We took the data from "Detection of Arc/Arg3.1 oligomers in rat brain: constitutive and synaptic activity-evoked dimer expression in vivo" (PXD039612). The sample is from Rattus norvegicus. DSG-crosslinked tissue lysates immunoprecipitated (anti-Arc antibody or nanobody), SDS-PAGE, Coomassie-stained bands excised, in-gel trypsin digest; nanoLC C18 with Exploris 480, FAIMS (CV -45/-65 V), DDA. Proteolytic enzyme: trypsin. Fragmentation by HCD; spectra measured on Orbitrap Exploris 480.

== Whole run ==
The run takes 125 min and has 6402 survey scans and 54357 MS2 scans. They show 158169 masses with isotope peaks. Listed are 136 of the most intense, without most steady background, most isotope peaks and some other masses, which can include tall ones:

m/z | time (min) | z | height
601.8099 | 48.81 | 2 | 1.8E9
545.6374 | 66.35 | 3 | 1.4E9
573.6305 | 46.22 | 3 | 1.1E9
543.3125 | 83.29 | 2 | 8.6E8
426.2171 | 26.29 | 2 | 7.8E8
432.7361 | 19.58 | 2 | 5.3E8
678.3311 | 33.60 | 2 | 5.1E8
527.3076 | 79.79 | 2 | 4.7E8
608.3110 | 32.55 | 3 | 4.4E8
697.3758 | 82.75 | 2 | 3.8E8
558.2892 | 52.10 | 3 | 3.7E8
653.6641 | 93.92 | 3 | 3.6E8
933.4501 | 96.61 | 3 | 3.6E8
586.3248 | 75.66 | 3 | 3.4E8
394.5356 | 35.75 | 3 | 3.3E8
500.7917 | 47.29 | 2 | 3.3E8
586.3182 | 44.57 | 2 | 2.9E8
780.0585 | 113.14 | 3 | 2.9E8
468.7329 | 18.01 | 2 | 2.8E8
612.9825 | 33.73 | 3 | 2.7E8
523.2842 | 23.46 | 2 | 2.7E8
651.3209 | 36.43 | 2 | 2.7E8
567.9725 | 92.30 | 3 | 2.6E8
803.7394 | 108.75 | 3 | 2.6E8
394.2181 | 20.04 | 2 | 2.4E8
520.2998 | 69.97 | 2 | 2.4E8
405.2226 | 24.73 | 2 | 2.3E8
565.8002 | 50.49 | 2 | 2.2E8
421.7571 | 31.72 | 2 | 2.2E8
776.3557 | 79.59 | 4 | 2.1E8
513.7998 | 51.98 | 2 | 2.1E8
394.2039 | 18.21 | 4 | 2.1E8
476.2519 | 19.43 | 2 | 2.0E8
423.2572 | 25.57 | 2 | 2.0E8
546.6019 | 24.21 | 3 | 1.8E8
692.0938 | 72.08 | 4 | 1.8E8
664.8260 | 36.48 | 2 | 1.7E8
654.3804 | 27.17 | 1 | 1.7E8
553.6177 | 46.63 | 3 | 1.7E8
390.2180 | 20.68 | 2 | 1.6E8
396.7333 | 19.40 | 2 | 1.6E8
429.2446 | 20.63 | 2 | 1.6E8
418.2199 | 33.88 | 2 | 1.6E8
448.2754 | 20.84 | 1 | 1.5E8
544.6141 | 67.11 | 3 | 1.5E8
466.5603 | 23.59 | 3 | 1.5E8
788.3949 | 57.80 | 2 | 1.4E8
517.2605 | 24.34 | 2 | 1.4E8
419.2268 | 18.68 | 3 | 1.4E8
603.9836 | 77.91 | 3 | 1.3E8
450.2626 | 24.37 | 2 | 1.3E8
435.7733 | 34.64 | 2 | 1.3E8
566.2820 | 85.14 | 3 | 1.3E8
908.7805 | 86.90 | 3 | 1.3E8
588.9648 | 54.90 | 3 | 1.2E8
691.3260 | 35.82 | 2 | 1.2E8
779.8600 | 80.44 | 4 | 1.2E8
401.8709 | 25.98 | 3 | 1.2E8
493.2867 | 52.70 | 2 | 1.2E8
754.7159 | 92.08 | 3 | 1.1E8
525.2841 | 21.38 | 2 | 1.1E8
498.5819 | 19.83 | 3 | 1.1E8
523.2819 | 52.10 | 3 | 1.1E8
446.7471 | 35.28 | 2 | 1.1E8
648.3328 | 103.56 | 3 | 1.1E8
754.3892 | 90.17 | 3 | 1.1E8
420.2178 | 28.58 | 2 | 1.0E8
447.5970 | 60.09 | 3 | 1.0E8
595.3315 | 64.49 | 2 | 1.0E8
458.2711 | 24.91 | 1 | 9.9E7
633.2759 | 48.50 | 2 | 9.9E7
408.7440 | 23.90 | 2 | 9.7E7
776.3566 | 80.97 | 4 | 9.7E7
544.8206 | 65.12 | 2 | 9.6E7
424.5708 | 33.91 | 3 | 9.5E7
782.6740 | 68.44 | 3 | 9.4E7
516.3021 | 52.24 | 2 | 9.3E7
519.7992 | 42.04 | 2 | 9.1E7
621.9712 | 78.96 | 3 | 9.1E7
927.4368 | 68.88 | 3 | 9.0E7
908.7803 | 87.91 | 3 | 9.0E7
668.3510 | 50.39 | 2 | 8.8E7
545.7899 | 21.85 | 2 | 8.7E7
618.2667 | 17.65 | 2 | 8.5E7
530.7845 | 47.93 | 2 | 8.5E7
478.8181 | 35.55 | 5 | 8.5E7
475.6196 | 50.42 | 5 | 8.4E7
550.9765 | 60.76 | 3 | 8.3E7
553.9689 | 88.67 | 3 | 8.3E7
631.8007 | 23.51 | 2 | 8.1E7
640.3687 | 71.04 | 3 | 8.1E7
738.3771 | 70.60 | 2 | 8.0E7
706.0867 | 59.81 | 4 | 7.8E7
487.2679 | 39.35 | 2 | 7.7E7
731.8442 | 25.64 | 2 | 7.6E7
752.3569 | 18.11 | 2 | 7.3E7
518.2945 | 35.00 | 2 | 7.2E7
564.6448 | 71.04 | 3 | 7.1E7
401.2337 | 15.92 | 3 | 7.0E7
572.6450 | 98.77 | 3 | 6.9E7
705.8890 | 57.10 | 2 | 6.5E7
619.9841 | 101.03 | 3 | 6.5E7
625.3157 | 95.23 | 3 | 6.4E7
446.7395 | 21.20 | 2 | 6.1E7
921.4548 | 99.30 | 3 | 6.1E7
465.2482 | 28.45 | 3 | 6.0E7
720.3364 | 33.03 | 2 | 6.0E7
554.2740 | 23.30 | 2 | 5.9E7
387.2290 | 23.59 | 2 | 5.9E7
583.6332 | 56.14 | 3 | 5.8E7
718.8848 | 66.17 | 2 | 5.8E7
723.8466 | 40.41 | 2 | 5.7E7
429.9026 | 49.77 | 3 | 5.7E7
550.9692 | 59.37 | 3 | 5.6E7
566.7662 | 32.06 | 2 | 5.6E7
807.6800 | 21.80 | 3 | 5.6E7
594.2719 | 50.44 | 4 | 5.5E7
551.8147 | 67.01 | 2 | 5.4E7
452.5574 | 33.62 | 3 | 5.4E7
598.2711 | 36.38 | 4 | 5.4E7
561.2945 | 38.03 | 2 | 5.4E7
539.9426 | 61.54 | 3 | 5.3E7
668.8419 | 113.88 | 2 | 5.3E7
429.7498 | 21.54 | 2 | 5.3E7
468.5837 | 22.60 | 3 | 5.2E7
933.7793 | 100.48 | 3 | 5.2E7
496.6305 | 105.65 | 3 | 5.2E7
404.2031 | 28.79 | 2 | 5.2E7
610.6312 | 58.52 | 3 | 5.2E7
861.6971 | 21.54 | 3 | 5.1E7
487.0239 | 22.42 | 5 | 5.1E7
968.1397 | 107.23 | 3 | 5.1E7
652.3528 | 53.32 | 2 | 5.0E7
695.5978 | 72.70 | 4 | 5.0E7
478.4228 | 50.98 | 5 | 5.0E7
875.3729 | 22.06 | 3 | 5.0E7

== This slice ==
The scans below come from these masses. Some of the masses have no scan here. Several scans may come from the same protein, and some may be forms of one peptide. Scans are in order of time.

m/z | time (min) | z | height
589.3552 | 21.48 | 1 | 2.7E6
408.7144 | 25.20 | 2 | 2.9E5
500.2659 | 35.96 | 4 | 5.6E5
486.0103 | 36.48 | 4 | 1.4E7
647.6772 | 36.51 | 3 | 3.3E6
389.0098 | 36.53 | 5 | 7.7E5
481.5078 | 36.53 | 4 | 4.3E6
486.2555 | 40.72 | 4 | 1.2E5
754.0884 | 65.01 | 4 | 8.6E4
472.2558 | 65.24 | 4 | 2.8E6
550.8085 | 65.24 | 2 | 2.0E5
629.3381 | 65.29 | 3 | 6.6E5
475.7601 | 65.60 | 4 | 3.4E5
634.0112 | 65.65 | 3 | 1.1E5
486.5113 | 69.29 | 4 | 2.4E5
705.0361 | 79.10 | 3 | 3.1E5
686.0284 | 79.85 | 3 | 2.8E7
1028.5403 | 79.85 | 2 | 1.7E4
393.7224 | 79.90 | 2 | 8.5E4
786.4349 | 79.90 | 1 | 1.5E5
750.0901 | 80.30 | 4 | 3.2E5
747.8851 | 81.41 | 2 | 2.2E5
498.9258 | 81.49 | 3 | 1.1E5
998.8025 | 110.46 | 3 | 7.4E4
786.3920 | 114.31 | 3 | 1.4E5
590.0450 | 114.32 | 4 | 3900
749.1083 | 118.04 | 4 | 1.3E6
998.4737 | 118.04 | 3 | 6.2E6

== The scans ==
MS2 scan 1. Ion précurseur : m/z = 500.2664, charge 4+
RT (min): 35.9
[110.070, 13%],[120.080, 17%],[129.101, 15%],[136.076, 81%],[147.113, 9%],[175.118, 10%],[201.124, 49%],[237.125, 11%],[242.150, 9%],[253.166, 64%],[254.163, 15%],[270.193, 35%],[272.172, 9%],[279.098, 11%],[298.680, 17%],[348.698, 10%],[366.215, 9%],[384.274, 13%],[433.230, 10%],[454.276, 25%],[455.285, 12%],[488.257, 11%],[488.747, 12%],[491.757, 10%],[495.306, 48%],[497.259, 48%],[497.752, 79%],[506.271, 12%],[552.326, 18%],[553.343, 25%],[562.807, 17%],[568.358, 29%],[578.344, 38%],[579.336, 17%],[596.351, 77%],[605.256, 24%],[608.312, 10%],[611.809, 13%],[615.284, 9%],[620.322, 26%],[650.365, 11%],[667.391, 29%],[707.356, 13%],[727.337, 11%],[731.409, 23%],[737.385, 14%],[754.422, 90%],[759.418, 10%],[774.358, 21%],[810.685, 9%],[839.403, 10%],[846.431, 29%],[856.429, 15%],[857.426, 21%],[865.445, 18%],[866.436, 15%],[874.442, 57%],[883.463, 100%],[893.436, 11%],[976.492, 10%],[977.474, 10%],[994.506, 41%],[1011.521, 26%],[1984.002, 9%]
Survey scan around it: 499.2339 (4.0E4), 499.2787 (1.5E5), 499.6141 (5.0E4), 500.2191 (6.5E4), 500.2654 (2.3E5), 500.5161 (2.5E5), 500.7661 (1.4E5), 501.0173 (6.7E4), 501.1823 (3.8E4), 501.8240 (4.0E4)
Identified fragments: 110.070 (immonium H) | 129.101 (y1-H2O) | 136.076 (immonium Y) | 147.113 (y1) | 175.118 (b3-H2O 2+) | 242.150 (int. LQ) | 253.166 (b2-NH3) | 254.163 (int. RP) | 270.193 (b2) | 279.098 (int. YD) | 298.680 (b5 2+) | 433.230 (y7-H2O 2+) | 454.276 (y3) | 495.306 (b4) | 497.259 (y8-H2O 2+) | 497.752 (y8-NH3 2+) | 506.271 (y8 2+) | 553.343 (y4) | 562.807 (y9 2+) | 568.358 (a5) | 578.344 (b5-H2O) | 596.351 (b5) | 605.256 (int. PQTYD) | 611.809 (y10-NH3 2+) | 620.322 (y10 2+) | 650.365 (y5-NH3) | 667.391 (y5) | 754.422 (y6) | 759.418 (b6) | 856.429 (b7-H2O) | 865.445 (y7-H2O) | 866.436 (y7-NH3) | 874.442 (b7) | 883.463 (y7) | 994.506 (y8-NH3) | 1011.521 (y8)
Proposed peptides:
#1 LRPQTYDLQESNVH(+57.02)LK | 75%
#2 other | 25%
Protein: Septin-8 (Septin8, B0BNF1), if the peptide is right

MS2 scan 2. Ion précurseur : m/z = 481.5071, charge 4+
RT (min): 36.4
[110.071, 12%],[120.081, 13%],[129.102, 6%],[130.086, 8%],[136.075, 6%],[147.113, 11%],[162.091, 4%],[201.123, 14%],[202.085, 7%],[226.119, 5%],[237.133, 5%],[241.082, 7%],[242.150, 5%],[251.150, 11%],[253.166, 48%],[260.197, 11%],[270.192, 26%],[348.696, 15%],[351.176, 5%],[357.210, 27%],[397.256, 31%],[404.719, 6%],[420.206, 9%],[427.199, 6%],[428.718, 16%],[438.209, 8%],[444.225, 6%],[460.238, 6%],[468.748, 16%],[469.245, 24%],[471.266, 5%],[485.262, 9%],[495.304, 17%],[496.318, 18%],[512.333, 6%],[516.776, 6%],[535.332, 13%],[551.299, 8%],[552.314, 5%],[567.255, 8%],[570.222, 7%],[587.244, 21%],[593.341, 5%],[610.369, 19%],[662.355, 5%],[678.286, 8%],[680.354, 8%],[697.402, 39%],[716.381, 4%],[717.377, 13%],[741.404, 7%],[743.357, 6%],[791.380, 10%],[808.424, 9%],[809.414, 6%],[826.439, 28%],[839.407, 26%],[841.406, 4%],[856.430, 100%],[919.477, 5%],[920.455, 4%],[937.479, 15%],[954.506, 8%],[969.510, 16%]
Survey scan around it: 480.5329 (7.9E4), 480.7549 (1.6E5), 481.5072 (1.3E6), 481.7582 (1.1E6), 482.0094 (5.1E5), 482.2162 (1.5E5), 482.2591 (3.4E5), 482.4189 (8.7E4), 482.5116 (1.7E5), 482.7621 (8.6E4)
Identified fragments: 110.071 (immonium H) | 129.102 (y1-H2O) | 130.086 (y1-NH3) | 136.075 (immonium Y) | 147.113 (y1) | 226.119 (int. PQ) | 237.133 (int. VH) | 242.150 (int. LQ) | 251.150 (int. HL) | 253.166 (b2-NH3) | 260.197 (y2) | 270.192 (b2) | 351.176 (int. NVH) | 397.256 (y3) | 404.719 (y7-H2O 2+) | 420.206 (b7-NH3 2+) | 428.718 (b7 2+) | 438.209 (int. SNVH) | 468.748 (y8-H2O 2+) | 469.245 (y8-NH3 2+) | 485.262 (b8 2+) | 495.304 (b4) | 496.318 (y4) | 587.244 (int. PQT(-18.01)YD) | 593.341 (y5-NH3) | 610.369 (y5) | 697.402 (y6) | 741.404 (b6) | 808.424 (y7-H2O) | 809.414 (y7-NH3) | 826.439 (y7) | 839.407 (b7-NH3) | 856.430 (b7) | 937.479 (y8-NH3) | 954.506 (y8) | 969.510 (b8)
Proposed peptides:
#1 LRPQT(-18.01)YDLQESNVHLK | 75%
#2 LRPQTYD(-18.01)LQESNVHLK | 15%
The fragments leave the site open.
Protein: Septin-8 (Septin8, B0BNF1)

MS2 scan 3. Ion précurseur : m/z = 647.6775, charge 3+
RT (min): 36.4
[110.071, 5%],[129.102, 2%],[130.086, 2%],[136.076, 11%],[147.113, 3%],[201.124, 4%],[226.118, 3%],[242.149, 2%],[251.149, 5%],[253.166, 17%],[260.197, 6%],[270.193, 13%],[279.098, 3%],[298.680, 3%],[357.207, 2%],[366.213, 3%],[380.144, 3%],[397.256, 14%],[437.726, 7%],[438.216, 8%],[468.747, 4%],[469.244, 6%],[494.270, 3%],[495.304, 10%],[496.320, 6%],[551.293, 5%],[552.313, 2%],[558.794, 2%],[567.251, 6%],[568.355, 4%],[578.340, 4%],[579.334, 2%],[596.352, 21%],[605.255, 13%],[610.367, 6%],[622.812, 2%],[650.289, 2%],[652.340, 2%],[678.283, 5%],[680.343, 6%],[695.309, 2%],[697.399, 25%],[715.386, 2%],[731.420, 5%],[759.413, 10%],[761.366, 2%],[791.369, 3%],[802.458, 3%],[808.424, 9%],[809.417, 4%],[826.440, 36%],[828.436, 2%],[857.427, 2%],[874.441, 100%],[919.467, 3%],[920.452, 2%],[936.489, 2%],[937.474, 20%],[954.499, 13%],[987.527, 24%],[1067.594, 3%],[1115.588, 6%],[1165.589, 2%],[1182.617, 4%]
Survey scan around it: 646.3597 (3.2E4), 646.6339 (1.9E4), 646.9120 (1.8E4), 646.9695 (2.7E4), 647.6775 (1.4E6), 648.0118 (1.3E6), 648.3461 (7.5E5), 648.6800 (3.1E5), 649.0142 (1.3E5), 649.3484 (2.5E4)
Identified fragments: 110.071 (immonium H) | 129.102 (y1-H2O) | 130.086 (y1-NH3) | 136.076 (immonium Y) | 147.113 (y1) | 226.118 (int. PQ) | 242.149 (int. LQ) | 251.149 (int. HL) | 253.166 (b2-NH3) | 260.197 (y2) | 270.193 (b2) | 279.098 (int. YD) | 298.680 (b5 2+) | 380.144 (int. TYD) | 397.256 (y3) | 437.726 (b7 2+) | 468.747 (y8-H2O 2+) | 469.244 (y8-NH3 2+) | 494.270 (b8 2+) | 495.304 (b4) | 496.320 (y4) | 568.355 (a5) | 578.340 (b5-H2O) | 596.352 (b5) | 605.255 (int. PQTYD) | 610.367 (y5) | 622.812 (b10 2+) | 697.399 (y6) | 731.420 (a6) | 759.413 (b6) | 808.424 (y7-H2O) | 809.417 (y7-NH3) | 826.440 (y7) | 874.441 (b7) | 936.489 (y8-H2O) | 937.474 (y8-NH3) | 954.499 (y8) | 987.527 (b8) | 1067.594 (y9) | 1115.588 (b9) | 1165.589 (y10-NH3) | 1182.617 (y10)
Proposed peptides:
#1 LRPQTYDLQESNVHLK | 99%
Protein: Septin-8 (Septin8, B0BNF1)

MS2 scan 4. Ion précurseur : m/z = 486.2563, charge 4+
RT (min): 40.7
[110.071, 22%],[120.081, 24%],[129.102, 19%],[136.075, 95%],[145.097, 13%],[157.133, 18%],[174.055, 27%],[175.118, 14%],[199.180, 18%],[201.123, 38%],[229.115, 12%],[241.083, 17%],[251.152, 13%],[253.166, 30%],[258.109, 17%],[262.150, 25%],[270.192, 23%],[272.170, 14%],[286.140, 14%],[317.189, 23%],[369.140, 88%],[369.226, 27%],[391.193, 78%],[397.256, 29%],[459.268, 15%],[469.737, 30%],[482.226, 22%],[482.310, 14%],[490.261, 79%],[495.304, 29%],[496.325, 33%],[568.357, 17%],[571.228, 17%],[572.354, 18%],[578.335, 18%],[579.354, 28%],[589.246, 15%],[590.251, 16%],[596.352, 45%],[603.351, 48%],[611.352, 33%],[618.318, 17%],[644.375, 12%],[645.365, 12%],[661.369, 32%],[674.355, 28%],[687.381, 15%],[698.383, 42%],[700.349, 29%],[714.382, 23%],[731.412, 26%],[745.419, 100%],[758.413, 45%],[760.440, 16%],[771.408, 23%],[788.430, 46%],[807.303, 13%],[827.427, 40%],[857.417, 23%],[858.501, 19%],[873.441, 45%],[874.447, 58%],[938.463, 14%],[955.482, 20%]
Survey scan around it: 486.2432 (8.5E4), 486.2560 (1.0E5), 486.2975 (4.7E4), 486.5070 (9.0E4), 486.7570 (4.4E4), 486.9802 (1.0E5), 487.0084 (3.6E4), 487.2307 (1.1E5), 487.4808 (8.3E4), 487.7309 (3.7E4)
Compared with scan 3, the neutral mass is about 0.99 Da heavier. The peaks in common include that scan's b2, b4, b5, b7, y3 and y4. Moved by the same mass: that scan's y5 to 611.352, y6 to 698.383, y7 to 827.427, y8 to 955.482.
Identified fragments: 110.071 (immonium H) | 129.102 (y1-H2O) | 136.075 (immonium Y) | 253.166 (b2-NH3) | 270.192 (b2) | 397.256 (y3) | 469.737 (y8-NH3 2+) | 495.304 (b4) | 496.325 (y4) | 568.357 (a5) | 578.335 (b5-H2O) | 596.352 (b5) | 611.352 (y5) | 698.383 (y6) | 827.427 (y7) | 857.417 (b7-NH3) | 874.447 (b7) | 938.463 (y8-NH3) | 955.482 (y8)
Proposed peptides:
#1 LRPQTYDLQESN(+0.98)VHLK | 99%
Protein: Septin-8 (Septin8, B0BNF1)

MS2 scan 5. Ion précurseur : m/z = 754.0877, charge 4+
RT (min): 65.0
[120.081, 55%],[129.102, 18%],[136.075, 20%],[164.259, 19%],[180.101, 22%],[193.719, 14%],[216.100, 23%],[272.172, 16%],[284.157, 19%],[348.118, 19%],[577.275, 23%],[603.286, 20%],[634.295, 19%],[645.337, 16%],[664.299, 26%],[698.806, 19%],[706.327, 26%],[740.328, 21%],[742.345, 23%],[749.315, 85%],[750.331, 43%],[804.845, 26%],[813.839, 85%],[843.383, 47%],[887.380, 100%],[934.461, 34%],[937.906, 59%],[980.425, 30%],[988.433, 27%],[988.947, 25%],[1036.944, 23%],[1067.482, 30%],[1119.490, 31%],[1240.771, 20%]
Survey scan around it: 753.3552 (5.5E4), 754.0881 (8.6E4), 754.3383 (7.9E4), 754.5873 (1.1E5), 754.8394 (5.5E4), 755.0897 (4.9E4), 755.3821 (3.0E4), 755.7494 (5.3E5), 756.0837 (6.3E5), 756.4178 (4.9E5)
Identified fragments: 120.081 (immonium F) | 216.100 (int. NT) | 284.157 (b3-H2O) | 577.275 (y4) | 664.299 (b6) | 698.806 (y11 2+) | 706.327 (y5) | 740.328 (y12-H2O 2+) | 749.315 (y12 2+) | 804.845 (y13-H2O 2+) | 813.839 (y13 2+) | 843.383 (y6) | 887.380 (y14 2+) | 937.906 (y15 2+) | 980.425 (y7) | 988.433 (y16 2+) | 1036.944 (y17-NH3 2+) | 1067.482 (y8)
Proposed peptides:
#1 STLM(+15.99)NTLFNTTFETEEASHHEE(+14.02)C(+57.02)VR | 65%
#2 STLM(+15.99)NTLFNTTFETEEASHHEEC(+57.02)VR(+14.02) | 15%
#3 STLM(+15.99)NTLFNTTFETEEASHHE(+14.02)EC(+57.02)VR | 10%
The fragments leave the site open.
Protein: a variant or close relative of Septin-8 (Septin8, B0BNF1)

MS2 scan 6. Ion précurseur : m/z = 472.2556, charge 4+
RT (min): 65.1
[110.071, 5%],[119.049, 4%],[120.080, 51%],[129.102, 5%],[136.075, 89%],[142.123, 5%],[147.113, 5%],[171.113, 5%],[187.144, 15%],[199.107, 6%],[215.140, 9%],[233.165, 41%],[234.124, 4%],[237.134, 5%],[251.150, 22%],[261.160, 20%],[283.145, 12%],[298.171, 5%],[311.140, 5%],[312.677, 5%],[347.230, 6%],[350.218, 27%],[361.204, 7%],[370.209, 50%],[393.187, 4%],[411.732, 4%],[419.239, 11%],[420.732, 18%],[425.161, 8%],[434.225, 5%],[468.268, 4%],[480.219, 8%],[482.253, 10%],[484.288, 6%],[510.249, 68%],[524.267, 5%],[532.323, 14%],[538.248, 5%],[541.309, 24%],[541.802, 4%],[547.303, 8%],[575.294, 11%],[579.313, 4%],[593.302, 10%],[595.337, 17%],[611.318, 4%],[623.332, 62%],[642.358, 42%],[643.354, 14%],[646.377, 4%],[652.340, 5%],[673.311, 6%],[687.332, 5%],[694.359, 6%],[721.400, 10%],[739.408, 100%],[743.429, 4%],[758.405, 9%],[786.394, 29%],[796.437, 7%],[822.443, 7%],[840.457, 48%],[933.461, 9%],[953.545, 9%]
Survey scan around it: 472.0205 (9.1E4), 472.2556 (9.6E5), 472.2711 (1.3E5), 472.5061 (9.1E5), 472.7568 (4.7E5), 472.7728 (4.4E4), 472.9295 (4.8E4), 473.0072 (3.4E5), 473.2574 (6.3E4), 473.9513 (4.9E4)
Identified fragments: 110.071 (immonium H) | 120.080 (immonium F) | 129.102 (y1-H2O) | 136.075 (immonium Y) | 147.113 (y1) | 171.113 (int. TP-CO) | 187.144 (int. IT-CO) | 199.107 (int. TP) | 215.140 (int. IT) | 233.165 (int. FI-CO) | 237.134 (int. HV) | 251.150 (b2) | 261.160 (int. FI) | 283.145 (int. YF-CO) | 311.140 (int. YF) | 312.677 (y6-H2O 2+) | 347.230 (y3) | 350.218 (b3) | 361.204 (y7-H2O 2+) | 370.209 (y7 2+) | 393.187 (int. PTGH) | 420.732 (y8 2+) | 468.268 (y9-H2O 2+) | 480.219 (int. PTGHS) | 482.253 (a4) | 484.288 (y4) | 510.249 (b4) | 541.309 (y5) | 541.802 (y10-H2O 2+) | 593.302 (int. PTGHSL) | 595.337 (a5) | 623.332 (b5) | 642.358 (y6) | 721.400 (y7-H2O) | 739.408 (y7) | 758.405 (a6) | 786.394 (b6) | 822.443 (y8-H2O) | 840.457 (y8) | 933.461 (b7) | 953.545 (y9)
Proposed peptides:
#1 IHVC(+57.02)LYFITPTGHSLK | 99%
Protein: Septin-8 (Septin8, B0BNF1)

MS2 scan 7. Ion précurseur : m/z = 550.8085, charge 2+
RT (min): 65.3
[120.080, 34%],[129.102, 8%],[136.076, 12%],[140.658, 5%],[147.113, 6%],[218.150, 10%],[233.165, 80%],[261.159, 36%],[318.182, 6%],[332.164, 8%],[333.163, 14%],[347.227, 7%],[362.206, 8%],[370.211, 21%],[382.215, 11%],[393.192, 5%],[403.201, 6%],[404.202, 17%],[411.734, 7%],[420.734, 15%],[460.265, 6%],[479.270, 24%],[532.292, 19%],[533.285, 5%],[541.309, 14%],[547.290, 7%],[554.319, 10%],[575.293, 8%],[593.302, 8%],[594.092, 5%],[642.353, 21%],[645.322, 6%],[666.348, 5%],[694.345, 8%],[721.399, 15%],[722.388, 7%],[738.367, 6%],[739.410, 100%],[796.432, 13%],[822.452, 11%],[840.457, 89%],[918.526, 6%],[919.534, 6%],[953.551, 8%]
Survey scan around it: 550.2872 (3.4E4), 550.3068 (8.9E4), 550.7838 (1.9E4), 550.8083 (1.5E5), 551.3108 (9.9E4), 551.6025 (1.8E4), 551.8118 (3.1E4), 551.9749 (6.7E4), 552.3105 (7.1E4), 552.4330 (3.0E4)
Compared with scan 6, the neutral mass is about 785.39 Da lighter. The two peak together, so the shorter may have broken off the longer in the ion source. Recurring here: that scan's y3, y5, y6, y7, y7 2+, y8, y8 2+ and y9.
Identified fragments: 120.080 (immonium F) | 129.102 (y1-H2O) | 147.113 (y1) | 233.165 (a2) | 261.159 (b2) | 347.227 (y3) | 362.206 (b3) | 370.211 (y7 2+) | 411.734 (y8-H2O 2+) | 420.734 (y8 2+) | 541.309 (y5) | 593.302 (int. PTGHSL) | 642.353 (y6) | 721.399 (y7-H2O) | 722.388 (y7-NH3) | 739.410 (y7) | 822.452 (y8-H2O) | 840.457 (y8) | 953.551 (y9)
Proposed peptides:
#1 FITPTGHSLK | 99%
Protein: Septin-8 (Septin8, B0BNF1)

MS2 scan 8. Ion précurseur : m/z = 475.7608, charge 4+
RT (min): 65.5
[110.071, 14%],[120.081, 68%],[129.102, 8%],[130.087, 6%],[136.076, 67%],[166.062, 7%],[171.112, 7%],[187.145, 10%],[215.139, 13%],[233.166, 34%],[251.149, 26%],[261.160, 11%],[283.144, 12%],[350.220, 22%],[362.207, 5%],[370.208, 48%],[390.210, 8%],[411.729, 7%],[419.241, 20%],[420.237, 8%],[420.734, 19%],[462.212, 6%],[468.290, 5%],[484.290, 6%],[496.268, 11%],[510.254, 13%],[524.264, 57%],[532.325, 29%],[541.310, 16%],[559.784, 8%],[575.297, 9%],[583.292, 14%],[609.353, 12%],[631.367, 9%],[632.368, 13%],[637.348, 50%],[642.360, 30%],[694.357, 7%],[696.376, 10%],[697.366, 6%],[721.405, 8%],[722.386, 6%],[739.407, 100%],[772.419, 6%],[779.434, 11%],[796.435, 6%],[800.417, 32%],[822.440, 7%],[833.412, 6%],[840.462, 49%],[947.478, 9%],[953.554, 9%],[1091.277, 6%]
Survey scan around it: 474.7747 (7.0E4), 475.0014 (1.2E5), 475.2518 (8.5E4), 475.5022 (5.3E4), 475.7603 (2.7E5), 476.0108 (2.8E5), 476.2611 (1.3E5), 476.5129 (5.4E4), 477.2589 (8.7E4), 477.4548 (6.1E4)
Against scan 6, this peptide measures about 14.02 Da heavier. Recurring here: scan 6's y4, y5, y6, y7, y7 2+, y8, y8 2+ and y9. Moved by the same mass: that scan's b4 to 524.264, b5 to 637.348, b6 to 800.417, b7 to 947.478.
Identified fragments: 110.071 (immonium H) | 120.081 (immonium F) | 129.102 (y1-H2O) | 130.087 (y1-NH3) | 136.076 (immonium Y) | 187.145 (int. IT-CO) | 215.139 (int. IT) | 233.166 (int. FI-CO) | 251.149 (b2) | 261.160 (int. FI) | 350.220 (b3) | 362.207 (int. FIT) | 370.208 (y7 2+) | 411.729 (y8-H2O 2+) | 420.734 (y8 2+) | 484.290 (y4) | 496.268 (a4) | 524.264 (b4) | 541.310 (y5) | 609.353 (a5) | 637.348 (b5) | 642.360 (y6) | 721.405 (y7-H2O) | 722.386 (y7-NH3) | 739.407 (y7) | 772.419 (a6) | 800.417 (b6) | 822.440 (y8-H2O) | 840.462 (y8) | 947.478 (b7) | 953.554 (y9)
Proposed peptides:
#1 IHVC(+71.04)LYFITPTGHSLK | 90%
Protein: Septin-8 (Septin8, B0BNF1)

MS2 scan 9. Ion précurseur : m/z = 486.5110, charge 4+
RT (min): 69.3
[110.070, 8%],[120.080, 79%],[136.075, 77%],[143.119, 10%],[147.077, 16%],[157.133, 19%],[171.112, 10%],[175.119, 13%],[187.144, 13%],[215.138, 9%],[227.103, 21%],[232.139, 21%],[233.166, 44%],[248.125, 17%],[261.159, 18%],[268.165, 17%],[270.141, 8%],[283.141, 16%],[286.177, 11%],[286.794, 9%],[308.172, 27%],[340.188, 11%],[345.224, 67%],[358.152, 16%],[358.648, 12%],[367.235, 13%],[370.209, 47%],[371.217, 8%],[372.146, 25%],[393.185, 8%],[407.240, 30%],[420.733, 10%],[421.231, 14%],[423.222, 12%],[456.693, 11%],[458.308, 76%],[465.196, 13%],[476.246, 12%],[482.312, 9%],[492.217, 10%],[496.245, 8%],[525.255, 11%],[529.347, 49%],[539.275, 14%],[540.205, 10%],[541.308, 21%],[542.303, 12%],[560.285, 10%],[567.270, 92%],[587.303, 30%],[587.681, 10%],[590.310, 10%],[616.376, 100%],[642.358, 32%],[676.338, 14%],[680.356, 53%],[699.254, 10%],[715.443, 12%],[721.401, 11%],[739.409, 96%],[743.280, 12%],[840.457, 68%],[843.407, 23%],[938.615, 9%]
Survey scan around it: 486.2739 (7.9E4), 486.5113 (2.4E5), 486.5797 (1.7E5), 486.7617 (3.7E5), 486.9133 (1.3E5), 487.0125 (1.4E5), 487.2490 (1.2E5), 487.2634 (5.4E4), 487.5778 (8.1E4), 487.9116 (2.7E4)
Relative to scan 6, the neutral mass is about 57.02 Da heavier. Recurring here: scan 6's y5, y6, y7, y7 2+, y8 and y8 2+. Shifted by that mass: scan 6's b2 to 308.172, b3 to 407.240, b4 to 567.270, b5 to 680.356.
Identified fragments: 110.070 (immonium H) | 120.080 (immonium F) | 136.075 (immonium Y) | 143.119 (a1) | 171.112 (b1) | 187.144 (int. IT-CO) | 215.138 (int. IT) | 233.166 (int. FI-CO) | 261.159 (int. FI) | 308.172 (b2) | 370.209 (y7 2+) | 393.185 (int. PTGH) | 407.240 (b3) | 420.733 (y8 2+) | 539.275 (a4) | 541.308 (y5) | 567.270 (b4) | 642.358 (y6) | 680.356 (b5) | 721.401 (y7-H2O) | 739.409 (y7) | 840.457 (y8)
Proposed peptides:
#1 (+57.02)-IHVC(+57.02)LYFITPTGHSLK | 75%
#2 IH(+57.02)VC(+57.02)LYFITPTGHSLK | 15%
The fragments leave the site open.
Protein: Septin-8 (Septin8, B0BNF1)

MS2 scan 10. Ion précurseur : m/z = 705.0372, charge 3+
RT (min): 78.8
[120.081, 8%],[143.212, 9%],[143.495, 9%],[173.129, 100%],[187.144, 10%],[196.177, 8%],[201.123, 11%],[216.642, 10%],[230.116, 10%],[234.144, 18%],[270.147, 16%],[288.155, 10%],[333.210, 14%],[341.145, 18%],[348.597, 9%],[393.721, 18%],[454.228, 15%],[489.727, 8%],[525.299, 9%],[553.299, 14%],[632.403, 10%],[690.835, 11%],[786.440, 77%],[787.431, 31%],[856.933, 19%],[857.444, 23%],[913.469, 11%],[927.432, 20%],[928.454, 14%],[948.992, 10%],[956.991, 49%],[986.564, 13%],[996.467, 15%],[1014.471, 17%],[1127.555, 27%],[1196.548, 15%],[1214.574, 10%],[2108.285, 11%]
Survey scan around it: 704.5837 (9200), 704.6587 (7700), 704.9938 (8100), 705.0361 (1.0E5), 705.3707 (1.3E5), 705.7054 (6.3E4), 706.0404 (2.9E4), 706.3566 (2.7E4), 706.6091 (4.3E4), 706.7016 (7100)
Identified fragments: 120.081 (immonium F) | 173.129 (a2) | 201.123 (b2) | 234.144 (y2) | 270.147 (b3-H2O) | 288.155 (b3) | 333.210 (y3) | 341.145 (int. PDQ) | 393.721 (y7 2+) | 454.228 (int. LPDQ) | 553.299 (int. PDQLV) | 786.440 (y7) | 856.933 (y16 2+) | 913.469 (y17 2+) | 956.991 (y18 2+) | 986.564 (y9) | 1127.555 (b11) | 1196.548 (b12-H2O) | 1214.574 (b12)
Proposed peptides:
#1 SLSLGGH(+57.02)VGFDSLPDQLVSK | 25%
#2 SLSLGGHVGFD(+57.02)SLPDQLVSK | 15%
#3 other | 60%
The fragments leave the site open.
Protein: Septin-8 (Septin8, B0BNF1), if the peptide is right

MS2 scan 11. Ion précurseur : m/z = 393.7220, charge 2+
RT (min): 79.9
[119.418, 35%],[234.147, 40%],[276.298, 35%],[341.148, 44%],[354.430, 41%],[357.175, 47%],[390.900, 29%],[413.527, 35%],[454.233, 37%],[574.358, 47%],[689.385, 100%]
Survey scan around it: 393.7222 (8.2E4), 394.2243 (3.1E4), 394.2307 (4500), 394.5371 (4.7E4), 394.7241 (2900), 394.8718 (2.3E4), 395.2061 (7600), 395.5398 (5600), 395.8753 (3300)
Identified fragments: 234.147 (y2) | 341.148 (b3) | 454.233 (b4) | 574.358 (y5) | 689.385 (y6)
Proposed peptides:
#1 PDQLVSK | 99%
Protein: Septin-8 (Septin8, B0BNF1)

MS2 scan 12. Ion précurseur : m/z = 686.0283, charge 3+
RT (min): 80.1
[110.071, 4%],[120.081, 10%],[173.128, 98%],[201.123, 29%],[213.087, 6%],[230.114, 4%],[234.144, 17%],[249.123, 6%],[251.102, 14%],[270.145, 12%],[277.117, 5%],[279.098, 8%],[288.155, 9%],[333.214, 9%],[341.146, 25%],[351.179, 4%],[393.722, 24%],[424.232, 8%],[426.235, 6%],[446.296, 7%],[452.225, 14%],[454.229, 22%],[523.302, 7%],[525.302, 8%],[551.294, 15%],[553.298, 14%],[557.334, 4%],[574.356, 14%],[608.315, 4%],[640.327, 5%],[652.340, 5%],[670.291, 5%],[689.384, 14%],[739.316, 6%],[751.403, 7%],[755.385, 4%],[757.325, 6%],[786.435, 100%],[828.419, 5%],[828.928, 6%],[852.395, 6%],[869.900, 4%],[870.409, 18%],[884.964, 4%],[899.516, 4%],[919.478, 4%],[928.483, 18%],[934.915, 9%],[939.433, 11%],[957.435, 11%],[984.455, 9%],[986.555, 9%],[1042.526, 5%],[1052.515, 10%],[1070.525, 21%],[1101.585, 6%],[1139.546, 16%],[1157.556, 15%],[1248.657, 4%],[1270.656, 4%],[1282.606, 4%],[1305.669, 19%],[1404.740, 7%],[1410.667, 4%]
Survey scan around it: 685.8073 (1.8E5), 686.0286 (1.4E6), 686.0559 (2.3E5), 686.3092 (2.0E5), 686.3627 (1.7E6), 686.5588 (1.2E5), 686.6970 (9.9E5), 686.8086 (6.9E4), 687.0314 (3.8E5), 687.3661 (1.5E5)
Compared with scan 11, this peptide measures about 1269.63 Da heavier. The peaks in common include scan 11's y2, y5 and y6.
Identified fragments: 110.071 (immonium H) | 120.081 (immonium F) | 173.128 (a2) | 201.123 (b2) | 213.087 (int. PD) | 234.144 (y2) | 270.145 (b3-H2O) | 288.155 (b3) | 333.214 (y3) | 341.146 (int. PDQ) | 351.179 (int. GGHV) | 393.722 (y7 2+) | 446.296 (y4) | 454.229 (int. LPDQ) | 551.294 (y10 2+) | 553.298 (int. PDQLV) | 557.334 (y5-NH3) | 574.356 (y5) | 640.327 (int. PDQLVS) | 652.340 (b7) | 689.384 (y6) | 751.403 (b8) | 786.435 (y7) | 828.419 (y16 2+) | 828.928 (y16 2+ isotope) | 884.964 (y17 2+) | 899.516 (y8) | 919.478 (y18-H2O 2+) | 928.483 (y18 2+) | 986.555 (y9) | 1042.526 (a11) | 1052.515 (b11-H2O) | 1070.525 (b11) | 1101.585 (y10) | 1139.546 (b12-H2O) | 1157.556 (b12) | 1248.657 (y11) | 1270.656 (b13) | 1305.669 (y12) | 1404.740 (y13)
Proposed peptides:
#1 SLSLGGHVGFDSLPDQLVSK | 99%
Protein: Septin-8 (Septin8, B0BNF1)

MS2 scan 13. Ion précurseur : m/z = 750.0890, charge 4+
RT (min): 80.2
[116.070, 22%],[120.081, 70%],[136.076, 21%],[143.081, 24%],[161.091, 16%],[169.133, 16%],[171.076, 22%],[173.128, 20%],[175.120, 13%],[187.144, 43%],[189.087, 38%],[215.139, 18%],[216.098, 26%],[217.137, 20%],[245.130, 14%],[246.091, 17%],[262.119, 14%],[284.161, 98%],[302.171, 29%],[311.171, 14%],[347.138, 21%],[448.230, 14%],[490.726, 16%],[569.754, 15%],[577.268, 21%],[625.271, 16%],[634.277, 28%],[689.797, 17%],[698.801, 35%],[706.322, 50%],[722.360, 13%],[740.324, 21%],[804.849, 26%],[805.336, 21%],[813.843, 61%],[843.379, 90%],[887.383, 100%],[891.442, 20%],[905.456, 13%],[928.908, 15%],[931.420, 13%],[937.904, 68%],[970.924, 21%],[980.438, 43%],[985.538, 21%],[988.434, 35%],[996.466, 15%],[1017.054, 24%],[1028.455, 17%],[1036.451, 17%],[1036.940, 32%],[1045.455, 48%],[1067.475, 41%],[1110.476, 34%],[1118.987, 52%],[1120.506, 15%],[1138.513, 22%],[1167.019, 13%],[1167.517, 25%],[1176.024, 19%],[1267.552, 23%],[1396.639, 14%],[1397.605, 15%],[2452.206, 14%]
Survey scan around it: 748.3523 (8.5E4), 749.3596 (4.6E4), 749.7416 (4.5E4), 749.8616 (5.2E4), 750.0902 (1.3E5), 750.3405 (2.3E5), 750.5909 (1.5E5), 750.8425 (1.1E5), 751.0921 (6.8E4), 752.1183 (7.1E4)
Identified fragments: 120.081 (immonium F) | 161.091 (a2) | 171.076 (b2-H2O) | 175.120 (y1) | 187.144 (int. TL-CO) | 189.087 (b2) | 215.139 (int. TL) | 216.098 (int. NT) | 217.137 (int. LM-CO) | 245.130 (int. LM) | 246.091 (int. MN) | 262.119 (int. FN) | 284.161 (b3-H2O) | 302.171 (b3) | 347.138 (int. MNT) | 448.230 (y3) | 490.726 (y7 2+) | 569.754 (y9 2+) | 577.268 (y4) | 625.271 (y10-H2O 2+) | 634.277 (y10 2+) | 689.797 (y11-H2O 2+) | 698.801 (y11 2+) | 706.322 (y5) | 740.324 (y12-H2O 2+) | 804.849 (y13-H2O 2+) | 805.336 (y13-NH3 2+) | 813.843 (y13 2+) | 843.379 (y6) | 887.383 (y14 2+) | 891.442 (b8-NH3) | 928.908 (y15-H2O 2+) | 937.904 (y15 2+) | 980.438 (y7) | 988.434 (y16 2+) | 1036.451 (y17-H2O 2+) | 1036.940 (y17-NH3 2+) | 1045.455 (y17 2+) | 1067.475 (y8) | 1110.476 (y18-NH3 2+) | 1118.987 (y18 2+) | 1120.506 (y9-H2O) | 1138.513 (y9) | 1167.019 (y19-NH3 2+) | 1167.517 (y19-NH3 2+ isotope) | 1267.552 (y10) | 1396.639 (y23-NH3 2+)
Proposed peptides:
#1 STLMNTLFNTTFETEEASHHEEC(+71.04)VR | 75%
#2 other | 25%
Protein: a variant or close relative of Septin-8 (Septin8, B0BNF1), if the peptide is right

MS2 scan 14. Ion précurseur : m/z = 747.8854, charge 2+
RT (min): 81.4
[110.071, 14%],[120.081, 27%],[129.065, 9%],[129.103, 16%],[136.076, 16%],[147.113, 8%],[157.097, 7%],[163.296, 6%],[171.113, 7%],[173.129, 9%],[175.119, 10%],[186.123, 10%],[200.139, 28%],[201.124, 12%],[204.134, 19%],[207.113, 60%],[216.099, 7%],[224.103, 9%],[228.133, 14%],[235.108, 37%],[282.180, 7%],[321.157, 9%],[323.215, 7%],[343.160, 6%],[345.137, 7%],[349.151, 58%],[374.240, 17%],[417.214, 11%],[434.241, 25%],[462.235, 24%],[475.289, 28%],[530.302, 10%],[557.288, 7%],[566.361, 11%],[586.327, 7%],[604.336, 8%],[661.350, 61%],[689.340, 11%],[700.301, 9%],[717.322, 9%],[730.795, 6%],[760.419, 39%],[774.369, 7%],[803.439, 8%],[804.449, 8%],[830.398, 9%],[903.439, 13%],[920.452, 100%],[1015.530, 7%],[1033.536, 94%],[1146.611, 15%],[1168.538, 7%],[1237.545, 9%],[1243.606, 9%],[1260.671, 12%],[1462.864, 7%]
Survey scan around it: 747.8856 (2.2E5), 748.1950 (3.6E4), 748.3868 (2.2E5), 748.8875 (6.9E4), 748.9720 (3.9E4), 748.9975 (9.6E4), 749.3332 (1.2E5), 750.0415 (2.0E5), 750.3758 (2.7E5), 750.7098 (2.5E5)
Identified fragments: 120.081 (immonium F) | 129.103 (y1-H2O) | 147.113 (y1) | 157.097 (int. VG) | 171.113 (int. GI) | 186.123 (y2-H2O) | 200.139 (int. NI-CO) | 204.134 (y2) | 207.113 (a2) | 228.133 (int. NI) | 235.108 (b2) | 321.157 (a3) | 349.151 (b3) | 374.240 (y4) | 434.241 (a4) | 462.235 (b4) | 475.289 (y5) | 586.327 (y6-H2O) | 604.336 (y6) | 661.350 (y7) | 760.419 (y8) | 903.439 (y9-NH3) | 920.452 (y9) | 1015.530 (y10-H2O) | 1033.536 (y10) | 1146.611 (y11) | 1260.671 (y12)
Proposed peptides:
#1 SFNILC(+57.02)VGETGIGK | 99%
Protein: Septin-8 (Septin8, B0BNF1)

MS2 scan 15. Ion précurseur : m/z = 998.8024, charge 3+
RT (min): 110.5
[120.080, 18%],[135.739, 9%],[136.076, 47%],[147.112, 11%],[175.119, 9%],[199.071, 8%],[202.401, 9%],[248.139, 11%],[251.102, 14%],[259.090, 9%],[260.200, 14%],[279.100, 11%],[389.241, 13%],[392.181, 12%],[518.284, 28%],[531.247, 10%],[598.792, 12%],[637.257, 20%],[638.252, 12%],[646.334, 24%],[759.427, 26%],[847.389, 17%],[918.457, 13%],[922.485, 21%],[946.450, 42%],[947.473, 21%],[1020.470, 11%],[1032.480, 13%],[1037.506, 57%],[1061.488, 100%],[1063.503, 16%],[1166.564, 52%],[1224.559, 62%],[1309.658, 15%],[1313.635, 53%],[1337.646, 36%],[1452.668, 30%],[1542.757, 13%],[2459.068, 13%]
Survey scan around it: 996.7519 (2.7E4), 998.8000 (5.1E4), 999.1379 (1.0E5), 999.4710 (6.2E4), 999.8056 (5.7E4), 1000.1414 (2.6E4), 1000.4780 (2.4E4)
Identified fragments: 120.080 (immonium F) | 136.076 (immonium Y) | 147.112 (y1) | 251.102 (int. SY) | 260.200 (y2) | 279.100 (int. DY) | 389.241 (y3) | 392.181 (int. DYI) | 518.284 (y4) | 531.247 (b9 2+) | 637.257 (b5) | 646.334 (y5) | 759.427 (y6) | 847.389 (b7) | 922.485 (y7) | 946.450 (b8) | 1020.470 (y8-NH3) | 1037.506 (y8) | 1061.488 (b9) | 1166.564 (y9) | 1224.559 (b10) | 1313.635 (y10) | 1337.646 (b11) | 1452.668 (b12) | 1542.757 (y12) | 2459.068 (b20-H2O)
Proposed peptides:
#1 DDSYRPIVDYIDTQFEN(+0.98)YLQEELK | 99%
Protein: Septin-8 (Septin8, B0BNF1)

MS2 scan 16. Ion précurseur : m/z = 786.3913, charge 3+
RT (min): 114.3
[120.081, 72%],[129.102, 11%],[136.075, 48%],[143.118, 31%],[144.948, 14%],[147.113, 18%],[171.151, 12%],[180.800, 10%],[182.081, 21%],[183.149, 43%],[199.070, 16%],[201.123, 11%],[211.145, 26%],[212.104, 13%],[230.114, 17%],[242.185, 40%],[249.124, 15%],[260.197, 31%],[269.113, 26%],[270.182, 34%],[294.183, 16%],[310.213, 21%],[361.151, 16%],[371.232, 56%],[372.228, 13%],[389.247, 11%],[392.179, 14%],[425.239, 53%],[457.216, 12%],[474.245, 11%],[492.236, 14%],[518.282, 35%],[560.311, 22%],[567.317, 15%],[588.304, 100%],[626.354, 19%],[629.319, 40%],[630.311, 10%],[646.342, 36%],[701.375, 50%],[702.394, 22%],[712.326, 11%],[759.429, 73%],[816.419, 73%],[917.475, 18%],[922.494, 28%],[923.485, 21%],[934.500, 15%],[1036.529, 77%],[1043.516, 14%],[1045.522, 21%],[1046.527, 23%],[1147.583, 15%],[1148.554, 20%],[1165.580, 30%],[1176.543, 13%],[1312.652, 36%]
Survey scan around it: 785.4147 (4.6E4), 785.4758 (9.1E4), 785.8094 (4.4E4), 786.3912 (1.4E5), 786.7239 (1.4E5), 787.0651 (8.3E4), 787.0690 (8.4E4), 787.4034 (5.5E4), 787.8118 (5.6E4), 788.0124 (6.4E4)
Compared with scan 15, the neutral mass is about 637.23 Da lighter. Shared peaks include that scan's y1, y2, y3, y4, y5, y6 and y7.
Identified fragments: 120.081 (immonium F) | 129.102 (y1-H2O) | 136.075 (immonium Y) | 147.113 (y1) | 183.149 (a2) | 211.145 (b2) | 212.104 (int. TQ-H2O) | 230.114 (int. TQ) | 242.185 (y2-H2O) | 260.197 (y2) | 310.213 (b3) | 371.232 (y3-H2O) | 389.247 (y3) | 425.239 (b4) | 518.282 (y4) | 560.311 (a5) | 588.304 (b5) | 629.319 (y5-NH3) | 646.342 (y5) | 701.375 (b6) | 759.429 (y6) | 816.419 (b7) | 917.475 (b8) | 922.494 (y7) | 1036.529 (y8) | 1045.522 (b9) | 1046.527 (b9 isotope) | 1147.583 (y9-H2O) | 1148.554 (y9-NH3) | 1165.580 (y9) | 1312.652 (y10)
Proposed peptides:
#1 PIVDYIDTQFENYLQEELK | 99%
Protein: Septin-8 (Septin8, B0BNF1)

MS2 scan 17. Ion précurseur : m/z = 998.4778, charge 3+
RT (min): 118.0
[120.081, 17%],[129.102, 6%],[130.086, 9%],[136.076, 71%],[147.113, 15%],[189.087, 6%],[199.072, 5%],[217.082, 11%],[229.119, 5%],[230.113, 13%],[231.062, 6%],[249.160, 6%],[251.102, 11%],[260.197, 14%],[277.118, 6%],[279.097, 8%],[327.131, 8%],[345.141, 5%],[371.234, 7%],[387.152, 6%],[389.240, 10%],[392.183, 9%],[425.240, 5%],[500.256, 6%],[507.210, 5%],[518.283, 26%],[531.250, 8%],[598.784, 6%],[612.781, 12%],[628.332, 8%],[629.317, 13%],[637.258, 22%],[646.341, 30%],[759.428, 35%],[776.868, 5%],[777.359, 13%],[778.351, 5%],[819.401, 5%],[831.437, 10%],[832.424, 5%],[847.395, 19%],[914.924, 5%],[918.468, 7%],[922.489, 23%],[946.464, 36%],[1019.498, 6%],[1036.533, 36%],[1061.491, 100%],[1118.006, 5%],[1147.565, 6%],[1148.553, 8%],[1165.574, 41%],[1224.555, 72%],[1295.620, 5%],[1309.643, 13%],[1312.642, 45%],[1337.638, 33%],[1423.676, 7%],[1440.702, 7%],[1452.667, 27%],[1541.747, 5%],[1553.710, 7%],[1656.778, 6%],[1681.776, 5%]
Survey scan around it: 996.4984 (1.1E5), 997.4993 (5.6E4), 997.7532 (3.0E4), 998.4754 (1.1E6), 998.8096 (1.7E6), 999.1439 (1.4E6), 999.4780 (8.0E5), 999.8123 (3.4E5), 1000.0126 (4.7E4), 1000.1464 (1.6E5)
Compared with scan 15, the neutral mass is about 0.97 Da lighter. The peaks in common include that scan's b12, y1, y2, y3, y4, y5, y6 and y7. Moved by the same mass: that scan's y8 to 1036.533, y9 to 1165.574, y10 to 1312.642.
Identified fragments: 120.081 (immonium F) | 129.102 (y1-H2O) | 130.086 (y1-NH3) | 136.076 (immonium Y) | 147.113 (y1) | 189.087 (int. DT-CO) | 199.072 (int. DT-H2O) | 217.082 (int. DT) | 229.119 (int. ID) | 230.113 (int. TQ) | 231.062 (b2) | 251.102 (int. SY) | 260.197 (y2) | 277.118 (int. FE) | 279.097 (int. DY) | 327.131 (int. DTQ-H2O) | 345.141 (int. DTQ) | 387.152 (int. QEE) | 389.240 (y3) | 392.183 (int. DYI) | 425.240 (int. PIVD) | 507.210 (int. DYID) | 518.283 (y4) | 531.250 (b9 2+) | 612.781 (b10 2+) | 628.332 (y5-H2O) | 629.317 (y5-NH3) | 637.258 (b5) | 646.341 (y5) | 759.428 (y6) | 777.359 (b13 2+) | 819.401 (a7) | 847.395 (b7) | 914.924 (b15 2+) | 918.468 (a8) | 922.489 (y7) | 946.464 (b8) | 1019.498 (y8-NH3) | 1036.533 (y8) | 1061.491 (b9) | 1118.006 (b18 2+) | 1147.565 (y9-H2O) | 1148.553 (y9-NH3) | 1165.574 (y9) | 1224.555 (b10) | 1295.620 (y10-NH3) | 1309.643 (a11) | 1312.642 (y10) | 1337.638 (b11) | 1423.676 (y11-NH3) | 1440.702 (y11) | 1452.667 (b12) | 1541.747 (y12) | 1553.710 (b13) | 1656.778 (y13) | 1681.776 (b14)
Proposed peptides:
#1 DDSYRPIVDYIDTQFENYLQEELK | 99%
Protein: Septin-8 (Septin8, B0BNF1)

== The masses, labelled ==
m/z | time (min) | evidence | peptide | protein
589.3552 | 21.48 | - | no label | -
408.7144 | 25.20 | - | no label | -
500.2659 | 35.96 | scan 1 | LRPQTYDLQESNVH(+57.02)LK (uncertain) | Septin8, if the peptide is right
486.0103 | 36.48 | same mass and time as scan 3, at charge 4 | LRPQTYDLQESNVHLK | Septin8
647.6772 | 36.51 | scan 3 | LRPQTYDLQESNVHLK | Septin8
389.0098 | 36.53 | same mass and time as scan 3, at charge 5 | LRPQTYDLQESNVHLK | Septin8
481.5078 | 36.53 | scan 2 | LRPQT(-18.01)YDLQESNVHLK (site uncertain) | Septin8
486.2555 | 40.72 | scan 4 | LRPQTYDLQESN(+0.98)VHLK | Septin8
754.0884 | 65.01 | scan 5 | STLM(+15.99)NTLFNTTFETEEASHHEE(+14.02)C(+57.02)VR (site uncertain) | a variant or close relative of Septin8
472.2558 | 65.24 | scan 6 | IHVC(+57.02)LYFITPTGHSLK | Septin8
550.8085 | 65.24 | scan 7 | FITPTGHSLK | Septin8
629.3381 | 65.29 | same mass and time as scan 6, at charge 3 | IHVC(+57.02)LYFITPTGHSLK | Septin8
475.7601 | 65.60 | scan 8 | IHVC(+71.04)LYFITPTGHSLK | Septin8
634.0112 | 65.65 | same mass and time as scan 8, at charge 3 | IHVC(+71.04)LYFITPTGHSLK | Septin8
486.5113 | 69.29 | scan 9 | (+57.02)-IHVC(+57.02)LYFITPTGHSLK (site uncertain) | Septin8
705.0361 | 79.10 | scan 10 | SLSLGGH(+57.02)VGFDSLPDQLVSK (only a guess) | Septin8, if the peptide is right
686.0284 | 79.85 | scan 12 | SLSLGGHVGFDSLPDQLVSK | Septin8
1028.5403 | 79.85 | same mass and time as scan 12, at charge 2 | SLSLGGHVGFDSLPDQLVSK | Septin8
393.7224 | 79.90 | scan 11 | PDQLVSK | Septin8
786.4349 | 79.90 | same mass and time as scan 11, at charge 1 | PDQLVSK | Septin8
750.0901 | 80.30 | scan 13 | STLMNTLFNTTFETEEASHHEEC(+71.04)VR (uncertain) | a variant or close relative of Septin8, if the peptide is right
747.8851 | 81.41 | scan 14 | SFNILC(+57.02)VGETGIGK | Septin8
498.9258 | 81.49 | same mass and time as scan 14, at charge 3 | SFNILC(+57.02)VGETGIGK | Septin8
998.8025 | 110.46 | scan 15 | DDSYRPIVDYIDTQFEN(+0.98)YLQEELK | Septin8
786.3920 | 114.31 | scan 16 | PIVDYIDTQFENYLQEELK | Septin8
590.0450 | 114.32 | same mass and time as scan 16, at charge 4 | PIVDYIDTQFENYLQEELK | Septin8
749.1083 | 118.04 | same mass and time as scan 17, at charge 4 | DDSYRPIVDYIDTQFENYLQEELK | Septin8
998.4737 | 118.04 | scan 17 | DDSYRPIVDYIDTQFENYLQEELK | Septin8

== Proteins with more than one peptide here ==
- Scans 2, 3, 4, 5, 6, 7, 8, 9, 11, 12, 14, 15, 16 and 17: 9 peptides of Septin-8 (Septin8, B0BNF1) or of its close relatives. Scans 1, 10 and 13 may belong here too.